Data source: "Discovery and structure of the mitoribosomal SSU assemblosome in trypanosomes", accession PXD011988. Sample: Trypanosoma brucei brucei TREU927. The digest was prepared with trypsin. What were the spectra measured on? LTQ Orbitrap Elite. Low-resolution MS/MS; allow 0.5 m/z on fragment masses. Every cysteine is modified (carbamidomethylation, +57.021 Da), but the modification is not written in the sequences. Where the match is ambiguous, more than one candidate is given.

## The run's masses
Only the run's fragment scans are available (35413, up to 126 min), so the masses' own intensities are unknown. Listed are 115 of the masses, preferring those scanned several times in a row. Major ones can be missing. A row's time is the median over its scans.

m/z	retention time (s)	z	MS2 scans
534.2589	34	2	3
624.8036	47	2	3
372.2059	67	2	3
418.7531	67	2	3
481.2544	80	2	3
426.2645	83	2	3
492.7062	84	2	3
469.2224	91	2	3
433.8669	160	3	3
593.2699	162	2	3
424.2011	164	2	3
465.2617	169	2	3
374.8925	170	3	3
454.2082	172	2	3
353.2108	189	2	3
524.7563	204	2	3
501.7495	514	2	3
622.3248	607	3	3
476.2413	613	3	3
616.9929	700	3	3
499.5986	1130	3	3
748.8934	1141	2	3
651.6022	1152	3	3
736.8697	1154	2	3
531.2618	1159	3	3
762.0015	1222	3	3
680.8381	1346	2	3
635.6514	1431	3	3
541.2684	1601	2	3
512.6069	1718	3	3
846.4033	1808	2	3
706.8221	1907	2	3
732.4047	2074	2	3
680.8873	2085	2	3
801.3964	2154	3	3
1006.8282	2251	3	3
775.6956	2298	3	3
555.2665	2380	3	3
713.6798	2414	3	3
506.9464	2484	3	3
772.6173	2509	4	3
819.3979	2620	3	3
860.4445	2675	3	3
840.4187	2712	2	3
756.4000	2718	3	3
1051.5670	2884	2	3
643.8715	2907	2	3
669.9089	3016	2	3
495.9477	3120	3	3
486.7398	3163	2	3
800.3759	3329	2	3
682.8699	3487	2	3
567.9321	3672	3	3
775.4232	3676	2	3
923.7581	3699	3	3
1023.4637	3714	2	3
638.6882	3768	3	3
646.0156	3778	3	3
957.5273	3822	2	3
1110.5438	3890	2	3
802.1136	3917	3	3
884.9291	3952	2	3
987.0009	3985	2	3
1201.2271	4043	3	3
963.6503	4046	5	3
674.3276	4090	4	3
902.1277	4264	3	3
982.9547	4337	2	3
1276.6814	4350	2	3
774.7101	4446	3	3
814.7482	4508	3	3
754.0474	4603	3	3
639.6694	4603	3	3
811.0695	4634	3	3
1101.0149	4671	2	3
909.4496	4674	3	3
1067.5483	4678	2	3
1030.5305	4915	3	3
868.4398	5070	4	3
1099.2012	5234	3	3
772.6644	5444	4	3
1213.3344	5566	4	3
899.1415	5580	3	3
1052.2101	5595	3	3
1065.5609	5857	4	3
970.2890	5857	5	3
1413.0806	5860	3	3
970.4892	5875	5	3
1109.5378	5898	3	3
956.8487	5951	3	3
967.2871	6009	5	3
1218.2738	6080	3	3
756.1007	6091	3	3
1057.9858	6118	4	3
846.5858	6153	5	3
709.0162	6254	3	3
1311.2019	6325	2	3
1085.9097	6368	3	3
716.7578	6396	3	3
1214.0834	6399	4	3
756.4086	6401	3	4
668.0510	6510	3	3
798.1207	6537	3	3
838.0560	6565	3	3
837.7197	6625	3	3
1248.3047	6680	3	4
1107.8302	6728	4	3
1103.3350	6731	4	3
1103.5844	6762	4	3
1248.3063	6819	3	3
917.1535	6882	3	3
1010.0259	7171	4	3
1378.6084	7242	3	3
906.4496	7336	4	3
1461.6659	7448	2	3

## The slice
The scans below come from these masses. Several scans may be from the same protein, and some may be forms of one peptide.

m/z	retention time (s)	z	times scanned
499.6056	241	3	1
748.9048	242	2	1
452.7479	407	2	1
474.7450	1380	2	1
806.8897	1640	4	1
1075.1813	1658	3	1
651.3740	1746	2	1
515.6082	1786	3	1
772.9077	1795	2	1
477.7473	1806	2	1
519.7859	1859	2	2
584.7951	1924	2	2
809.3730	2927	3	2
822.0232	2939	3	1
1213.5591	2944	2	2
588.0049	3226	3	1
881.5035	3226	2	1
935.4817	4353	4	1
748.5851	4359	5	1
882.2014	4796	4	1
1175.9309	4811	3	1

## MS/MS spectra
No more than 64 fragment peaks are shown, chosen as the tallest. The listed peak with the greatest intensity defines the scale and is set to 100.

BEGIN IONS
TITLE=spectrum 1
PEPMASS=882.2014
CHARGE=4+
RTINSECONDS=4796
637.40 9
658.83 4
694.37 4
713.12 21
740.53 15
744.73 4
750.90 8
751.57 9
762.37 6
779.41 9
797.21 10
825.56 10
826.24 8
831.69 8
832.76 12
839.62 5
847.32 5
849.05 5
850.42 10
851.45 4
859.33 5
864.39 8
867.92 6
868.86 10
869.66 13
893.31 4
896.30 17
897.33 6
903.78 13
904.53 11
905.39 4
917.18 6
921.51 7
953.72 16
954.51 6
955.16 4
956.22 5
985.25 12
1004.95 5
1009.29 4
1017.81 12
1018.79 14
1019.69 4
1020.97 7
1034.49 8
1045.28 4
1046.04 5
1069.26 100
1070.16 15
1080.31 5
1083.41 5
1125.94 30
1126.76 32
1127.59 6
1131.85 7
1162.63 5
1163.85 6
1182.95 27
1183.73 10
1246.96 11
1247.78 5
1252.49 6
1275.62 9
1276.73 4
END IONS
Matched peaks: y11^2 (740.53) | y12^2 (797.21) | y13^2 (832.76) | y15^2 (903.78) | y16^2 (985.25) | y18^2 (1069.26) | y20^2 (1182.95) | y21^2 (1246.96) | b5 (637.40) | b8 (850.42) | b9 (921.51) | b10 (1034.49) | b11 (1162.63) | b12 (1275.62) | b7-17 (762.37) | b7 or b15^2 (779.41) | b8+i (851.45) | b12+i (1276.73)
Best candidate: FNMDEAAAALQLNPAYAAALYRPLNYTFHIR (99%)
Protein: Uncharacterized protein (10C8.95, Q587H8)

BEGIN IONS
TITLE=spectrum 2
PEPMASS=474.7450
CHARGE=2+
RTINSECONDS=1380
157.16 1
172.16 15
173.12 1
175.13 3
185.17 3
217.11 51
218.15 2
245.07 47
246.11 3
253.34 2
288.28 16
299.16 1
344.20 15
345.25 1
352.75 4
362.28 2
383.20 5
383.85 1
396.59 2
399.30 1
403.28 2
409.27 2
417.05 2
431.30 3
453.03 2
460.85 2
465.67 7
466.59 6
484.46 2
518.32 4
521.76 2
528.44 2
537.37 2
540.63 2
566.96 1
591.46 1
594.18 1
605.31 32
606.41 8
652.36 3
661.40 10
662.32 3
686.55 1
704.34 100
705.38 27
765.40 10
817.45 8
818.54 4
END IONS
Matched peaks: y1 (175.13) | y2 (288.28) | y5 (605.31) | y6 (704.34) | y6^2 (352.75) | y7 (817.45) | y7^2 (409.27) | b2 (245.07) | b3 (344.20) | b4 (431.30) | b6 (661.40) | a2 (217.11) | parent-18^2 (465.67) | y5+i (606.41) | b6+i (662.32) | y6+i (705.38) | y7+i (818.54)
Best candidate: MLVSDDLR (99%)
Protein: Uncharacterized protein (Tb05.6E7.450, Q57UA2)

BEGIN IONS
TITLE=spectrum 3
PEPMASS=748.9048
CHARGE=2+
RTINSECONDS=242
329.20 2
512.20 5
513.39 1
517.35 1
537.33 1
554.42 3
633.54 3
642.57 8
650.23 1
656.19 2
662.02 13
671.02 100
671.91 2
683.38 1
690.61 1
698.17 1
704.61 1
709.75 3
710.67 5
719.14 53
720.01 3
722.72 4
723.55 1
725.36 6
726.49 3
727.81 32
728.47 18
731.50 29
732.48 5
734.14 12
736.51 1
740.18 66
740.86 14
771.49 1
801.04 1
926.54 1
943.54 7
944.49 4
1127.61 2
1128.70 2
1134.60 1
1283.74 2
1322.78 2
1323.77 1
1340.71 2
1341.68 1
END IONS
Matched peaks: y10 (943.54) | y13 (1283.74) | y13^2 (642.57) | b5 (554.42) | b14 (1322.78) | b14^2 (662.02) | parent-18^2 (740.18) | parent-17^2 (740.86) | y10+i (944.49) | b14+i (1323.77)
Best candidate: GRPSRPGSLAASQGR (90%)
Protein: Uncharacterized protein (10C8.95, Q587H8)

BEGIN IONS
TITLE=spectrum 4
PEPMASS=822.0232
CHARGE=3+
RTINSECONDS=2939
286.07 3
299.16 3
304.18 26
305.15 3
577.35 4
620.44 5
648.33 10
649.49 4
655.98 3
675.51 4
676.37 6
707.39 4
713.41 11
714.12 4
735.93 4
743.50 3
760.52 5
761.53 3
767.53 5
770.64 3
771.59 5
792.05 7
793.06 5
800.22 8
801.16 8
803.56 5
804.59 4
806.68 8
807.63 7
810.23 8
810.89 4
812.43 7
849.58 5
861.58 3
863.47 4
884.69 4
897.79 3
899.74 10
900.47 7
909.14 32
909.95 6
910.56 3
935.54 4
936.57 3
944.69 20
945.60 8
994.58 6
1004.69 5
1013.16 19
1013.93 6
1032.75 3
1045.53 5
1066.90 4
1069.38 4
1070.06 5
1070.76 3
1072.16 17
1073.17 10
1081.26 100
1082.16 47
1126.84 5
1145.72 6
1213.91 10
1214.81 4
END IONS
Matched peaks: no ion series assigned
Best candidate: not identified

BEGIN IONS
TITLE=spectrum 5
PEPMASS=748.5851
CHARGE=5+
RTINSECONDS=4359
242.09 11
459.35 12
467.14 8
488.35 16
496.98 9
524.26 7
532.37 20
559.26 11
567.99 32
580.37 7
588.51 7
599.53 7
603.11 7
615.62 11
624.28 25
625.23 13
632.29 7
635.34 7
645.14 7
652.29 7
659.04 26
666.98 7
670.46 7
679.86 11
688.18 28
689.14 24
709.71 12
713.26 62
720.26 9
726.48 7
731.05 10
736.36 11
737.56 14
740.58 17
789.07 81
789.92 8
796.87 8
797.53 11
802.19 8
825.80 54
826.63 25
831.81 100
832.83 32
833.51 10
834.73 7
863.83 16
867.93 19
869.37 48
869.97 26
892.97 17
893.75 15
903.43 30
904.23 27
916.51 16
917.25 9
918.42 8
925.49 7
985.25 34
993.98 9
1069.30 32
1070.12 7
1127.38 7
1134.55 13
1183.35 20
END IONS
Relative to scan 1, the neutral mass is about 213.11 Da heavier. Recurring here: that scan's y11^2, y12^2, y16^2 and y18^2. Shifted by that mass: that scan's b9 to 1134.55 (b11 here).
Matched peaks: y10^2 (659.04) | y11^2 (740.58) | y12^2 (796.87) | y14^2 (867.93) | y16^2 (985.25) | y18^2 (1069.30) | y18^3 (713.26) | y20^3 (789.07) | y21^3 (831.81) | y22^3 (869.37) | b9^2 (496.98) | b11 (1134.55) | b11^2 (567.99) | b12^2 (624.28) | b15^2 (802.19) | b19-18^2 (993.98) | b10^2 or y8^2 (532.37) | y23^3 or b25^3 (892.97) | b8-18 or y15^2 (903.43)
Best candidate: GRFNMDEAAAALQLNPAYAAALYRPLNYTFHIR (99%)
Protein: Uncharacterized protein (10C8.95, Q587H8)

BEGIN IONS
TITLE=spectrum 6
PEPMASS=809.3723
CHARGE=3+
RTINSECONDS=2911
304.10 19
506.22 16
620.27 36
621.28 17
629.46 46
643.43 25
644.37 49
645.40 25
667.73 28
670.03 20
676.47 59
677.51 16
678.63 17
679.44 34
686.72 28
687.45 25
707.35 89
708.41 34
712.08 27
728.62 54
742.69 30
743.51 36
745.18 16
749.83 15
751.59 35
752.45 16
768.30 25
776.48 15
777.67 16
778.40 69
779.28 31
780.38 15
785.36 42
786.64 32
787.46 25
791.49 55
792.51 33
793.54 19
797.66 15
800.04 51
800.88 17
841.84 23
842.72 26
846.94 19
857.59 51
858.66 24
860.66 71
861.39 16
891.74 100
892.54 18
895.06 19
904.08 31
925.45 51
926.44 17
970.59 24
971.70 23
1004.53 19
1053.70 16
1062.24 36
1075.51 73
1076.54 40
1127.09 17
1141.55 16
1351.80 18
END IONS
Matched peaks: y2 (304.10) | y4 (506.22) | y5 (620.27) | y6 (707.35) | y7 (778.40) | y8 (925.45) | y10 (1141.55) | y12 (1351.80) | y12^2 (676.47) | y13^2 (712.08) | y15^2 (841.84) | b9 (1075.51) | b11^2 (643.43) | b13^2 (751.59) | b15^2 (860.66) | b16^2 (904.08) | b19^2 (1062.24) | b16-18^2 (895.06) | b8 or b18^2 (1004.53) | y5+i (621.28) | y6+i (708.41) | y7+i (779.28) | y8+i (926.44) | b9+i (1076.54)
Best candidate: YYIHAPCVAPLSEFASNSDER (99%)
Protein: Uncharacterized protein (Tb05.6E7.450, Q57UA2)

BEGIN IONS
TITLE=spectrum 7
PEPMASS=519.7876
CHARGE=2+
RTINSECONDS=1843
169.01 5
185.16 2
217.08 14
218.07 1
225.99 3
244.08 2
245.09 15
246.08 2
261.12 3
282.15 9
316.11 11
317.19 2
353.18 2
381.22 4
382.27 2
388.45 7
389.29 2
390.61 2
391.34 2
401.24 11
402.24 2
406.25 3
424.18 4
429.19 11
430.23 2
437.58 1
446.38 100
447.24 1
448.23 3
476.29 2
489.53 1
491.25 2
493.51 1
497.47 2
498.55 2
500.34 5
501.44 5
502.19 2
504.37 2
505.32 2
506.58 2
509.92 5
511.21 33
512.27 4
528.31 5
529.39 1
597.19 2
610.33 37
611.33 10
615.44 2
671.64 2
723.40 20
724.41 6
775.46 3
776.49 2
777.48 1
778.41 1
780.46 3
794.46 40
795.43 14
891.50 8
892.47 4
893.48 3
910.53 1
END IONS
Matched peaks: y2 (261.12) | y3 (424.18) | y4 (511.21) | y5 (610.33) | y6 (723.40) | y7 (794.46) | y8 (891.50) | y8^2 (446.38) | b2 (245.09) | b3 (316.11) | b4 (429.19) | b5 (528.31) | b8 (892.47) | y3-18 (406.25) | a2 (217.08) | a4 (401.24) | a5 (500.34) | b4+i (430.23) | y4+i (512.27) | b5+i (529.39) | y5+i (611.33) | y6+i (724.41) | y7+i (795.43) | b8+i (893.48)
Best candidate: FPALVSYNK (90%)
Protein: Uncharacterized protein (Tb05.6E7.450, Q57UA2)

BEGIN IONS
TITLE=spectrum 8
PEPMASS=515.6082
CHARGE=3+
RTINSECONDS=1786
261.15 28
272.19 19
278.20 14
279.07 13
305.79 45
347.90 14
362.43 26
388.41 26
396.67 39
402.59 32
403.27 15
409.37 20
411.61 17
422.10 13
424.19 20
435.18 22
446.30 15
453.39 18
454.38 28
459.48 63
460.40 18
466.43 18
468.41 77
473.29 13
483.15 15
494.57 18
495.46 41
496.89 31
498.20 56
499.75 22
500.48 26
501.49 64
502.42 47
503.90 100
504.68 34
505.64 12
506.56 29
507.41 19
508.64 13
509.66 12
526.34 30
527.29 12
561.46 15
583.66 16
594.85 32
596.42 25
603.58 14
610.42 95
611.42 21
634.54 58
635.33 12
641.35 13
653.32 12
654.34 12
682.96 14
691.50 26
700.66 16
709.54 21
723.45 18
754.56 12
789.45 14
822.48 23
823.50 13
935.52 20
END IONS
Compared with scan 7, this peptide measures about 506.24 Da heavier. The peaks in common include that scan's y2, y3, y5, y6 and y8^2. Moved by the same mass: that scan's b3 to 822.48 (b7 here), b4 to 935.52 (b8 here).
Matched peaks: y2 (261.15) | y3 (424.19) | y5 (610.42) | y5^2 (305.79) | y6 (723.45) | y6^2 (362.43) | y8^2 (446.30) | y11^2 (634.54) | b2 (278.20) | b5 (654.34) | b7 (822.48) | b8 (935.52) | b8^2 (468.41) | b10^2 (561.46) | b8-18^2 (459.48) | y5+i (611.42) | b7+i (823.50)
Best candidate: YNTKFPALVSYNK (99%)
Protein: Uncharacterized protein (Tb05.6E7.450, Q57UA2)

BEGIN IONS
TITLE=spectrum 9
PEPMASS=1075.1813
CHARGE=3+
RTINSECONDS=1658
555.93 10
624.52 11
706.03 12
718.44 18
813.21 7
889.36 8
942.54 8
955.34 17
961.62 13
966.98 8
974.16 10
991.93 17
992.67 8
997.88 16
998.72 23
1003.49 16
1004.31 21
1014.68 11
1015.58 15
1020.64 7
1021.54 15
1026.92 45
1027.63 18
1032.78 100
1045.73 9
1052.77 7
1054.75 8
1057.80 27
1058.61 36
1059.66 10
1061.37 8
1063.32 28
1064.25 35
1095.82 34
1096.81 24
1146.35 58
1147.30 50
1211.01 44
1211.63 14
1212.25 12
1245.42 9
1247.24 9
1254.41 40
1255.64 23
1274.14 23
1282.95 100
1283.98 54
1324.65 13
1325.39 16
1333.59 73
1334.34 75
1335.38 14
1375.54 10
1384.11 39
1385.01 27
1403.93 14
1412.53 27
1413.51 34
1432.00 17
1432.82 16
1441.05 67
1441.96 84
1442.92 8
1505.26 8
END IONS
Matched peaks: y9^2 (555.93) | y10^2 (624.52) | y13^2 (813.21) | y15^2 (966.98) | y18^2 (1095.82) | y19^2 (1146.35) | y20^2 (1211.01) | y21^2 (1254.41) | y22^2 (1282.95) | y23^2 (1333.59) | y23^3 (889.36) | y24^2 (1384.11) | y25^2 (1412.53) | y26^2 (1441.05) | y28^3 (1032.78) | b27^2 (1441.96) | y16-18^2 (1014.68)
Best candidate: GASQGGTTGSETGSNCFTLYHFVRPNRPPK (99%)
Protein: Uncharacterized protein (Tb05.6E7.450, Q57UA2)

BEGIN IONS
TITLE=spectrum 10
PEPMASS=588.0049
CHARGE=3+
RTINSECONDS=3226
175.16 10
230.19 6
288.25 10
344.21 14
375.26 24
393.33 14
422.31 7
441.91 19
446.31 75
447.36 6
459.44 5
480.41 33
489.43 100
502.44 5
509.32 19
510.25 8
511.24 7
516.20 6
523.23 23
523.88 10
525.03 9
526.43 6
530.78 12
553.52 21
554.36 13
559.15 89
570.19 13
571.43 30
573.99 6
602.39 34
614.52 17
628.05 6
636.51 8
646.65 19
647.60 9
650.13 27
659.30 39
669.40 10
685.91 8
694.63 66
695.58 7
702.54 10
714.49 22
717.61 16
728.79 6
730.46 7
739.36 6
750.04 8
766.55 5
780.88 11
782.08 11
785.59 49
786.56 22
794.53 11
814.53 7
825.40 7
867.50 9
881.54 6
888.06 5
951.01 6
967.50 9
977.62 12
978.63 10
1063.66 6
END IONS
Matched peaks: y1 (175.16) | y2 (288.25) | y3 (375.26) | y4 (446.31) | y6 (646.65) | y7 (717.61) | y9 (977.62) | y9^2 (489.43) | b7 (714.49) | b8 (785.59) | b8^2 (393.33) | b9^2 (441.91) | b10^2 (523.23) | b11^2 (559.15) | b12^2 (602.39) | b13^2 (659.30) | b14^2 (694.63) | b16^2 (794.53) | y9-18^2 (480.41) | b13-18^2 (650.13) | y4+i (447.36) | y6+i (647.60) | b8+i (786.56)
Best candidate: GPLHLPVAPYASLASLR (99%)
Protein: Uncharacterized protein (Tb05.6E7.450, Q57UA2)

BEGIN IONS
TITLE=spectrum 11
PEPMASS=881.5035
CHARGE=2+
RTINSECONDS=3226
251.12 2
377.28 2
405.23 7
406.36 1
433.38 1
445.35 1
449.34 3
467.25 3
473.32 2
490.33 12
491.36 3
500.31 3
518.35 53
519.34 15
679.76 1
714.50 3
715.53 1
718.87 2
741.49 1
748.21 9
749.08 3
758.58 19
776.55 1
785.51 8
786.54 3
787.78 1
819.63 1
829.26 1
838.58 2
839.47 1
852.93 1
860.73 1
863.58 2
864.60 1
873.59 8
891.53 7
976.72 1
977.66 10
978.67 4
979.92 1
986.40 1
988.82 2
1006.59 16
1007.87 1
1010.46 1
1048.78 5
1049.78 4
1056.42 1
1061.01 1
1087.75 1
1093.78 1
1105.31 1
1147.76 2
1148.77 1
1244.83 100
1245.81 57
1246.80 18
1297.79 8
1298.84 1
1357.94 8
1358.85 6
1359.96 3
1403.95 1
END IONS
The same neutral mass as scan 10, in a different charge state and at about the same time. The peaks in common include scan 10's b7, b8 and y9.
Matched peaks: y9 (977.66) | y10 (1048.78) | y12 (1244.83) | y13 (1357.94) | y14^2 (748.21) | b4 (405.23) | b5 (518.35) | b7 (714.50) | b8 (785.51) | b5-18 (500.31) | a5 (490.33) | b4+i (406.36) | b5+i (519.34) | b7+i (715.53) | b8+i (786.54) | y9+i (978.67) | y10+i (1049.78) | y12+i (1245.81) | y13+i (1358.85)
Best candidate: GPLHLPVAPYASLASLR (90%)
Protein: Uncharacterized protein (Tb05.6E7.450, Q57UA2)

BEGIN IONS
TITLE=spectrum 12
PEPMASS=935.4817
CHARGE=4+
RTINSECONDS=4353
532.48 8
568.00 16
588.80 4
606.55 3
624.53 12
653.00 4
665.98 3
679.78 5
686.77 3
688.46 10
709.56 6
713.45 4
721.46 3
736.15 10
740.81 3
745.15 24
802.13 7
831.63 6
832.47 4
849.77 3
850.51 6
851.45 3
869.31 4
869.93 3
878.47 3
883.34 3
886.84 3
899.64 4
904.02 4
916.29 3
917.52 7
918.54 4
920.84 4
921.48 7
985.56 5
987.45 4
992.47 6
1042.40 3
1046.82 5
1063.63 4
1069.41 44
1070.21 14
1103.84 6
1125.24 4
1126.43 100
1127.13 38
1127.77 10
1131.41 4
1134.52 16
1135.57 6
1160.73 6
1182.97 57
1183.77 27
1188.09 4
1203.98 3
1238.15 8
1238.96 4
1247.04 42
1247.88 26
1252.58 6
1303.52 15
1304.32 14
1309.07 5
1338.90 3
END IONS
The same neutral mass as scan 5, in a different charge state and at about the same time. Recurring here: scan 5's b11, b11^2, b12^2 and y18^2.
Matched peaks: y9 (1160.73) | y18^2 (1069.41) | y19^2 (1126.43) | y20^2 (1182.97) | y21^2 (1247.04) | y22^2 (1303.52) | y30^3 (1127.13) | b6 (721.46) | b8 (921.48) | b9 (992.47) | b11 (1134.52) | b11^2 (568.00) | b12^2 (624.53) | b13^2 (688.46) | b14^2 (745.15) | b14-18^2 (736.15) | b11+i (1135.57)
Best candidate: GRFNMDEAAAALQLNPAYAAALYRPLNYTFHIR (99%)
Protein: Uncharacterized protein (10C8.95, Q587H8)

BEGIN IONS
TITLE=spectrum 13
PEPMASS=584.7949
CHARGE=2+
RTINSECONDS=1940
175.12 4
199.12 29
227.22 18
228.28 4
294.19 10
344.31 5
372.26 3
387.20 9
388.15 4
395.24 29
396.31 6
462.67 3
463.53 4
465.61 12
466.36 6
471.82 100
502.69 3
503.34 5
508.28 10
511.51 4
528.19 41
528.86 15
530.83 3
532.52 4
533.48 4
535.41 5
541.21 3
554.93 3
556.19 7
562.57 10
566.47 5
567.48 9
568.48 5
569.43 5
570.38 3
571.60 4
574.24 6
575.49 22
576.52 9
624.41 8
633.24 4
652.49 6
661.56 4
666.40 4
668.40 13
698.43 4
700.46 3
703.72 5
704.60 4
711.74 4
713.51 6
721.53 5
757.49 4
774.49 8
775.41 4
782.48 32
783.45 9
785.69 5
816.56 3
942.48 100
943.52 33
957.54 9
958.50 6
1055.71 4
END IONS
Matched peaks: y2 (294.19) | y3 (395.24) | y4 (508.28) | y5 (668.40) | y6 (782.48) | y7 (942.48) | y7^2 (471.82) | y8^2 (528.19) | b2 (227.22) | b3 (387.20) | b6 (774.49) | a2 (199.12) | y3+i (396.31) | b6+i (775.41) | y6+i (783.45) | y7+i (943.52)
Best candidate: LLCNCITFK (99%)
Protein: Uncharacterized protein (Tb05.6E7.450, Q57UA2)

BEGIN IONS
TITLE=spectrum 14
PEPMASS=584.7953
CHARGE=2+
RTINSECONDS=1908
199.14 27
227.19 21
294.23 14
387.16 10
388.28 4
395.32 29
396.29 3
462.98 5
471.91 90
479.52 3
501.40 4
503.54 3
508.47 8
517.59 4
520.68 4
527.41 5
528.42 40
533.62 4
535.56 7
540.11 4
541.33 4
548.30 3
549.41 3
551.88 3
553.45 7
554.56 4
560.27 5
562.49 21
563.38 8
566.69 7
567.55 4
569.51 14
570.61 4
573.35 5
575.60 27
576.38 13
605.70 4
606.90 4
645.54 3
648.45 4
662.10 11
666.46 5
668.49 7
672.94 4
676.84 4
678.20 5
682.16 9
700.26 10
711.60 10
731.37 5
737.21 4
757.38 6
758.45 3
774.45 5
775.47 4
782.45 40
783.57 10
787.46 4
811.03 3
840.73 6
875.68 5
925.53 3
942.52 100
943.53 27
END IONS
The same precursor as scan 13. Shared peaks include scan 13's y2, y3, y4, y5, y6, y7, y7^2 and y8^2.
Matched peaks: y2 (294.23) | y3 (395.32) | y4 (508.47) | y5 (668.49) | y6 (782.45) | y7 (942.52) | y7^2 (471.91) | y8^2 (528.42) | b2 (227.19) | b3 (387.16) | b4 (501.40) | b6 (774.45) | y7-17 (925.53) | b6-17 (757.38) | a2 (199.14) | y3+i (396.29) | b6-17+i (758.45) | y6+i (783.57) | y7+i (943.53)
Best candidate: LLCNCITFK (99%)
Protein: Uncharacterized protein (Tb05.6E7.450, Q57UA2)

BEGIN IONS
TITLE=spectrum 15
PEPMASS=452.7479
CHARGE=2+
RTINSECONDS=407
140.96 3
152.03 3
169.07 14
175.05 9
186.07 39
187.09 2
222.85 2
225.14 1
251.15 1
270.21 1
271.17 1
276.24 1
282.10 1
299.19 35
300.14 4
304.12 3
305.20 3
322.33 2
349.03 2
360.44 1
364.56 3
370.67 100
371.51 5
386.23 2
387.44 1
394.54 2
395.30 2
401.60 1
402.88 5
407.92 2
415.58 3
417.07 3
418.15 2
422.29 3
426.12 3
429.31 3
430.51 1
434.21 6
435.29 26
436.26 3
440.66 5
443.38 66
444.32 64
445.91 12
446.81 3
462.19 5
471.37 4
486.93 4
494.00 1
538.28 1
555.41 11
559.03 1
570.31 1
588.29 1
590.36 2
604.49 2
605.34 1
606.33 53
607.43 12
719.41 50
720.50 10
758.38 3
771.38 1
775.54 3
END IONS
Matched peaks: y4 (443.38) | y5 (606.33) | y6 (719.41) | b2 (186.07) | b3 (299.19) | b4 (462.19) | b7 (758.38) | b2-17 (169.07) | a4 (434.21) | y5+i (607.43) | y6+i (720.50)
Best candidate: GQLYPAQK (85%)
Protein: Uncharacterized protein (10C8.95, Q587H8)

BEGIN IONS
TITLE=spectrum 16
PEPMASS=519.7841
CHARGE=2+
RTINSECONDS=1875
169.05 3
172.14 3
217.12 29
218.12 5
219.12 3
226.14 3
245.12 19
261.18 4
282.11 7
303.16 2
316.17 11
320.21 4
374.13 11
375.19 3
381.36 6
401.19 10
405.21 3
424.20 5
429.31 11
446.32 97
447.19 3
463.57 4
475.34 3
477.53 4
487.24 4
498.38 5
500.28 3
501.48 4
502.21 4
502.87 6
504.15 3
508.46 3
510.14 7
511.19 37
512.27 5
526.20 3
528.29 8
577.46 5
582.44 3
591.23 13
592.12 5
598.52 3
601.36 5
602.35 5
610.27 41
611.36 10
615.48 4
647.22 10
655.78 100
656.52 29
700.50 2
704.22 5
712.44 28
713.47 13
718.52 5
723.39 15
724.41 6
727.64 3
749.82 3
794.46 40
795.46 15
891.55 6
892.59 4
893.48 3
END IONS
The same precursor as scan 7. Shared peaks include that scan's b5, y2, y3, y5, y6, y7, y8 and y8^2.
Matched peaks: y2 (261.18) | y3 (424.20) | y5 (610.27) | y6 (723.39) | y7 (794.46) | y8 (891.55) | y8^2 (446.32) | b2 (245.12) | b3 (316.17) | b4 (429.31) | b5 (528.29) | b6 (615.48) | a2 (217.12) | a5 (500.28) | y5+i (611.36) | y6+i (724.41) | y7+i (795.46)
Best candidate: FPALVSYNK (99%)
Protein: Uncharacterized protein (Tb05.6E7.450, Q57UA2)

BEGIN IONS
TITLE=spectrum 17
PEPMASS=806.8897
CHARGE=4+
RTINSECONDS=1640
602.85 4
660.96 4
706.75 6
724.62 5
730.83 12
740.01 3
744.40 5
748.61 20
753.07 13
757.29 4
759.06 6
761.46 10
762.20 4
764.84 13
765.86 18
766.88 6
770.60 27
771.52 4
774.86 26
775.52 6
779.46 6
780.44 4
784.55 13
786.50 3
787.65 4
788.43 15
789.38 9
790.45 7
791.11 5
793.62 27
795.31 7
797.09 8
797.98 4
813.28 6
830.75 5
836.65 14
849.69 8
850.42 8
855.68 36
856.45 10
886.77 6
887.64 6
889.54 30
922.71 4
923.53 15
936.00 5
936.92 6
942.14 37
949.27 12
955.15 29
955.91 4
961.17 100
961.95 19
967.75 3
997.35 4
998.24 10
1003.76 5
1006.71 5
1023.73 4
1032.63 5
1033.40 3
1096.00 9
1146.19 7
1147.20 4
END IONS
Matched peaks: y18^2 (1096.00) | y18^3 (730.83) | y21^3 (836.65) | y22^3 (855.68) | y23^3 (889.54) | y25^3 (942.14) | y26^3 (961.17)
Best candidate: GASQGGTTGSETGSNCFTLYHFVRPNRPPK via the M+1 peak (95%)
Protein: Uncharacterized protein (Tb05.6E7.450, Q57UA2)

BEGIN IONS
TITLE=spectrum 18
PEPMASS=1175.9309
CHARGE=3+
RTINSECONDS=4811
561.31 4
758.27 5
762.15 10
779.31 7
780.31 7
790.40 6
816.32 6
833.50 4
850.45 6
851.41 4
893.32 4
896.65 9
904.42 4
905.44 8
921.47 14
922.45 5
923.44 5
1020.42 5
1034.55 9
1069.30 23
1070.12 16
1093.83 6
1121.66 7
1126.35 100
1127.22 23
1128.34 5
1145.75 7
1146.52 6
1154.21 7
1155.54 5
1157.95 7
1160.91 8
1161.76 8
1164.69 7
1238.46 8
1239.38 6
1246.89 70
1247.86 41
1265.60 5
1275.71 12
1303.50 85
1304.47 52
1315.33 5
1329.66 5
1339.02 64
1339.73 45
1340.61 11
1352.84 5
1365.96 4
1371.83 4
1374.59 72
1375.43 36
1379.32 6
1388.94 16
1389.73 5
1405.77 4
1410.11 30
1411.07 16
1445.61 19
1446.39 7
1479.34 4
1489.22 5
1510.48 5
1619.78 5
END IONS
Same neutral mass as scan 1, in a different charge state and at about the same time. Recurring here: that scan's b8, b9, b10, b12, y18^2 and y21^2.
Matched peaks: y9 (1160.91) | y18^2 (1069.30) | y19^2 (1126.35) | y21^2 (1246.89) | y22^2 (1303.50) | y23^2 (1339.02) | y24^2 (1374.59) | y25^2 (1410.11) | y26^2 (1445.61) | b7 (779.31) | b8 (850.45) | b9 (921.47) | b10 (1034.55) | b12 (1275.71) | b17^2 (896.65) | b29^2 (1619.78) | b9-17 (904.42) | b8+i (851.41) | b9+i (922.45)
Best candidate: FNMDEAAAALQLNPAYAAALYRPLNYTFHIR (90%)
Protein: Uncharacterized protein (10C8.95, Q587H8)

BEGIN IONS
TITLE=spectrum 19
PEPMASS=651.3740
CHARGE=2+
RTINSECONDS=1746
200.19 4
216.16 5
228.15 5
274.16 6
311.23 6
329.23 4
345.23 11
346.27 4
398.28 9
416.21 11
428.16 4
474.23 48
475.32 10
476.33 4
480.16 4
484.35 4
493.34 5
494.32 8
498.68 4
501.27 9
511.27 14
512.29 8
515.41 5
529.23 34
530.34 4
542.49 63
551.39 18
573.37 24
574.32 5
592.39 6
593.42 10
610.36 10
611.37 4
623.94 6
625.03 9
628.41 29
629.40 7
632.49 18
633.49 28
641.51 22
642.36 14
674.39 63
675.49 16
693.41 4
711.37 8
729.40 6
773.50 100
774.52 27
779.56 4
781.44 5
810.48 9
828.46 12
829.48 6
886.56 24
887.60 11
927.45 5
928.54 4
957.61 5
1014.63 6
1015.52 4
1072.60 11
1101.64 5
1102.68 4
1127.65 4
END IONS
Matched peaks: y2 (274.16) | y3 (345.23) | y4 (474.23) | y5 (573.37) | y6 (674.39) | y7 (773.50) | y8 (886.56) | y9 (1014.63) | y10 (1101.64) | y10^2 (551.39) | b4 (416.21) | b5 (529.23) | b6 (628.41) | b7 (729.40) | b8 (828.46) | b9 (957.61) | b11 (1127.65) | y10-18^2 (542.49) | b4-18 (398.28) | b5-18 (511.27) | b6-18 (610.36) | b7-18 (711.37) | b8-18 (810.48) | a5 (501.27) | y4+i (475.32) | b5+i (530.34) | y5+i (574.32) | b6+i (629.40) | y6+i (675.49) | y7+i (774.52) | b8+i (829.48) | y8+i (887.60) | y9+i (1015.52) | y10+i (1102.68)
Best candidate: LSSQIVTVEAVR (99%)
Protein: Uncharacterized protein (Tb05.6E7.450, Q57UA2)

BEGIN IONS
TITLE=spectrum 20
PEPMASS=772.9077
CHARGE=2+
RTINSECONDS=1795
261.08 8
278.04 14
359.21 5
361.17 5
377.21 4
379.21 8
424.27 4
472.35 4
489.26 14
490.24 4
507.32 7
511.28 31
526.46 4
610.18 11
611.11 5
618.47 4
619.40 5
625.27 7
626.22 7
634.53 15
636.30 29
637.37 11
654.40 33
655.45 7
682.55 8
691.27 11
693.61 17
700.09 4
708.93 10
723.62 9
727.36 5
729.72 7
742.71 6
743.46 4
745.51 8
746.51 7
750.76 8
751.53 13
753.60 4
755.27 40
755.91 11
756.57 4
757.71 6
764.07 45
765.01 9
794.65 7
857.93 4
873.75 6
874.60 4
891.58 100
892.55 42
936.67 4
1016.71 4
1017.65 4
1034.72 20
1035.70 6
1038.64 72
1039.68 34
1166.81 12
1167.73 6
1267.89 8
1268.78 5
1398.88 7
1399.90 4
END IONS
The same neutral mass as scan 8, at another charge and at about the same time. Recurring here: scan 8's b2, b5, y3, y5, y6 and y11^2.
Matched peaks: y3 (424.27) | y4 (511.28) | y5 (610.18) | y6 (723.62) | y8 (891.58) | y9 (1038.64) | y10 (1166.81) | y11^2 (634.53) | b2 (278.04) | b3 (379.21) | b4 (507.32) | b5 (654.40) | b6 (751.53) | b9 (1034.72) | b12 (1398.88) | b3-18 (361.17) | b4-18 (489.26) | b5-18 (636.30) | b9-18 (1016.71) | b9-17 (1017.65) | b2-17 or y2 (261.08) | parent-18^2 (764.07) | y5+i (611.11) | b5+i (655.45) | y8+i (892.55) | b9+i (1035.70) | y9+i (1039.68) | y10+i (1167.73) | b12+i (1399.90)
Best candidate: YNTKFPALVSYNK (99%)
Protein: Uncharacterized protein (Tb05.6E7.450, Q57UA2)

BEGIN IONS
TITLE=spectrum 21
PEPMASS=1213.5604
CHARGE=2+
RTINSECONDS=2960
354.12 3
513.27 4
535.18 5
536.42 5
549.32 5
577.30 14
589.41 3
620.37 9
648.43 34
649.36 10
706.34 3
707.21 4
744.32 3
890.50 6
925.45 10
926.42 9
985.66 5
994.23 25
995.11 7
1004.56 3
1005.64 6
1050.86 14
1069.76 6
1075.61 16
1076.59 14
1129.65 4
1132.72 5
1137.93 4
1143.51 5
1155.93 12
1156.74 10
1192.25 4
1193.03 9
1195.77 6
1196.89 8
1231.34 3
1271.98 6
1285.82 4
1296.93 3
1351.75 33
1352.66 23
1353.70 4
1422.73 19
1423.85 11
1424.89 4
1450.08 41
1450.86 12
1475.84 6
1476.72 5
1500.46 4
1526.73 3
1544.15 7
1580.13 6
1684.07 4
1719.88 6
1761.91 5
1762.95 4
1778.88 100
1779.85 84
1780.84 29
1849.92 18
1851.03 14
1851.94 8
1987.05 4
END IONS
The same neutral mass as scan 6, at another charge. Recurring here: scan 6's b9, y5, y8 and y12.
Matched peaks: y5 (620.37) | y8 (925.45) | y12 (1351.75) | y13 (1422.73) | y16 (1778.88) | y17 (1849.92) | y18 (1987.05) | y18^2 (994.23) | y19^2 (1050.86) | b4 (577.30) | b5 (648.43) | b8 (1004.56) | b9 (1075.61) | b11 (1285.82) | b15 (1719.88) | y16-17 (1761.91) | a4 (549.32) | b5+i (649.36) | y12+i (1352.66) | y13+i (1423.85) | y16-17+i (1762.95) | y16+i (1779.85) | y17+i (1851.03)
Best candidate: YYIHAPCVAPLSEFASNSDER (99%)
Protein: Uncharacterized protein (Tb05.6E7.450, Q57UA2)

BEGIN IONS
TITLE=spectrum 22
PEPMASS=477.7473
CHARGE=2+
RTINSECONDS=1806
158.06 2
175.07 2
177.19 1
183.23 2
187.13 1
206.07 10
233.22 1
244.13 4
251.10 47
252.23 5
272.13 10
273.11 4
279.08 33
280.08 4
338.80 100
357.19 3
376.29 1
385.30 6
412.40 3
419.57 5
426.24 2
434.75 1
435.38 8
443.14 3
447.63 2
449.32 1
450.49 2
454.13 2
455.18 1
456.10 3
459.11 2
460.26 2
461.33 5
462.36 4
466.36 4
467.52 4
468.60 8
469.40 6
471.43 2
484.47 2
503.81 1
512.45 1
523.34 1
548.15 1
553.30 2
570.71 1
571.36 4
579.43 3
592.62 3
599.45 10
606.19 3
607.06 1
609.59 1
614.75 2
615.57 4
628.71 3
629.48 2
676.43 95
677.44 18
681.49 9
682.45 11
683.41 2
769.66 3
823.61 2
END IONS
Matched peaks: y3 (466.36) | y4 (579.43) | y5 (676.43) | y5^2 (338.80) | y6^2 (412.40) | b2 (279.08) | a2 (251.10) | a4 (461.33) | y5+i (677.44)
Best candidate: MFPLYQR (80%)
Protein: Uncharacterized protein (10C8.95, Q587H8), if the peptide is right

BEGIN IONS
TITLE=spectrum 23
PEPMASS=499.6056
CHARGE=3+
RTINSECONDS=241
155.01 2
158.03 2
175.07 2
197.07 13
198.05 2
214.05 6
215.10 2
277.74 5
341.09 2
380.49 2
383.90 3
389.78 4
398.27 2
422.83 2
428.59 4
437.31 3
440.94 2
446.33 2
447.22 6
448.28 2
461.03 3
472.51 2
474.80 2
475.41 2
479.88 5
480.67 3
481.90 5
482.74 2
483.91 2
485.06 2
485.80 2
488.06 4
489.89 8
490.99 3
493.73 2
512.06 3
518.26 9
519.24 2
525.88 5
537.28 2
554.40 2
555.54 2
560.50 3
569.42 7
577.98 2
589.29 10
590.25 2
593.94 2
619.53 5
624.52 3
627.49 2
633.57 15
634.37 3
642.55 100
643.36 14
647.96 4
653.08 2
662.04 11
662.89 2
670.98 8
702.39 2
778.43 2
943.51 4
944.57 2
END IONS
Same neutral mass as scan 3, in a different charge state and at about the same time. Recurring here: scan 3's b14^2, y10 and y13^2.
Matched peaks: y1 (175.07) | y4 (447.22) | y5 (518.26) | y6 (589.29) | y7 (702.39) | y10 (943.51) | y12^2 (593.94) | y13^2 (642.55) | b11^2 (525.88) | b12^2 (569.42) | b14^2 (662.04) | b2-17 (197.07) | b5-17 (537.28) | b8-17 (778.43) | b13^2 or y13-18^2 (633.57) | y4+i (448.28) | y5+i (519.24) | y6+i (590.25) | y10+i (944.57)
Best candidate: GRPSRPGSLAASQGR (99%)
Protein: Uncharacterized protein (10C8.95, Q587H8)

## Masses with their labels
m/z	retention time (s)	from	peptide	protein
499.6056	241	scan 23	GRPSRPGSLAASQGR	10C8.95
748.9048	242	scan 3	GRPSRPGSLAASQGR	10C8.95
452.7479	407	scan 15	GQLYPAQK	10C8.95
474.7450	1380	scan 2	MLVSDDLR	Tb05.6E7.450
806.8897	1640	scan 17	GASQGGTTGSETGSNCFTLYHFVRPNRPPK via the M+1 peak	Tb05.6E7.450
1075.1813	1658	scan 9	GASQGGTTGSETGSNCFTLYHFVRPNRPPK	Tb05.6E7.450
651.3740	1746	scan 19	LSSQIVTVEAVR	Tb05.6E7.450
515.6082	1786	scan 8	YNTKFPALVSYNK	Tb05.6E7.450
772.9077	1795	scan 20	YNTKFPALVSYNK	Tb05.6E7.450
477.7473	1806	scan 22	MFPLYQR (uncertain)	10C8.95, if the peptide is right
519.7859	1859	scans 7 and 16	FPALVSYNK	Tb05.6E7.450
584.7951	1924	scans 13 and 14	LLCNCITFK	Tb05.6E7.450
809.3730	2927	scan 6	YYIHAPCVAPLSEFASNSDER	Tb05.6E7.450
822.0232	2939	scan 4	unknown	-
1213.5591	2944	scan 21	YYIHAPCVAPLSEFASNSDER	Tb05.6E7.450
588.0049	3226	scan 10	GPLHLPVAPYASLASLR	Tb05.6E7.450
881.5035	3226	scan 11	GPLHLPVAPYASLASLR	Tb05.6E7.450
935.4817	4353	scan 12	GRFNMDEAAAALQLNPAYAAALYRPLNYTFHIR	10C8.95
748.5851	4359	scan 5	GRFNMDEAAAALQLNPAYAAALYRPLNYTFHIR	10C8.95
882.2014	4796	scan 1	FNMDEAAAALQLNPAYAAALYRPLNYTFHIR	10C8.95
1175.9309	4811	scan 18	FNMDEAAAALQLNPAYAAALYRPLNYTFHIR	10C8.95

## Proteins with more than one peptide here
- Scans 1, 3, 5, 12, 15, 18 and 23: 4 peptides of Uncharacterized protein (10C8.95, Q587H8). These scans cover residues 24-79 of its 105 residues. Scan 22 may belong here too.
- Scans 2, 6, 7, 8, 9, 10, 11, 13, 14, 16, 17, 19, 20 and 21: 8 peptides of Uncharacterized protein (Tb05.6E7.450, Q57UA2). These scans cover residues 15-27, 113-188 and 195-215 of its 270 residues.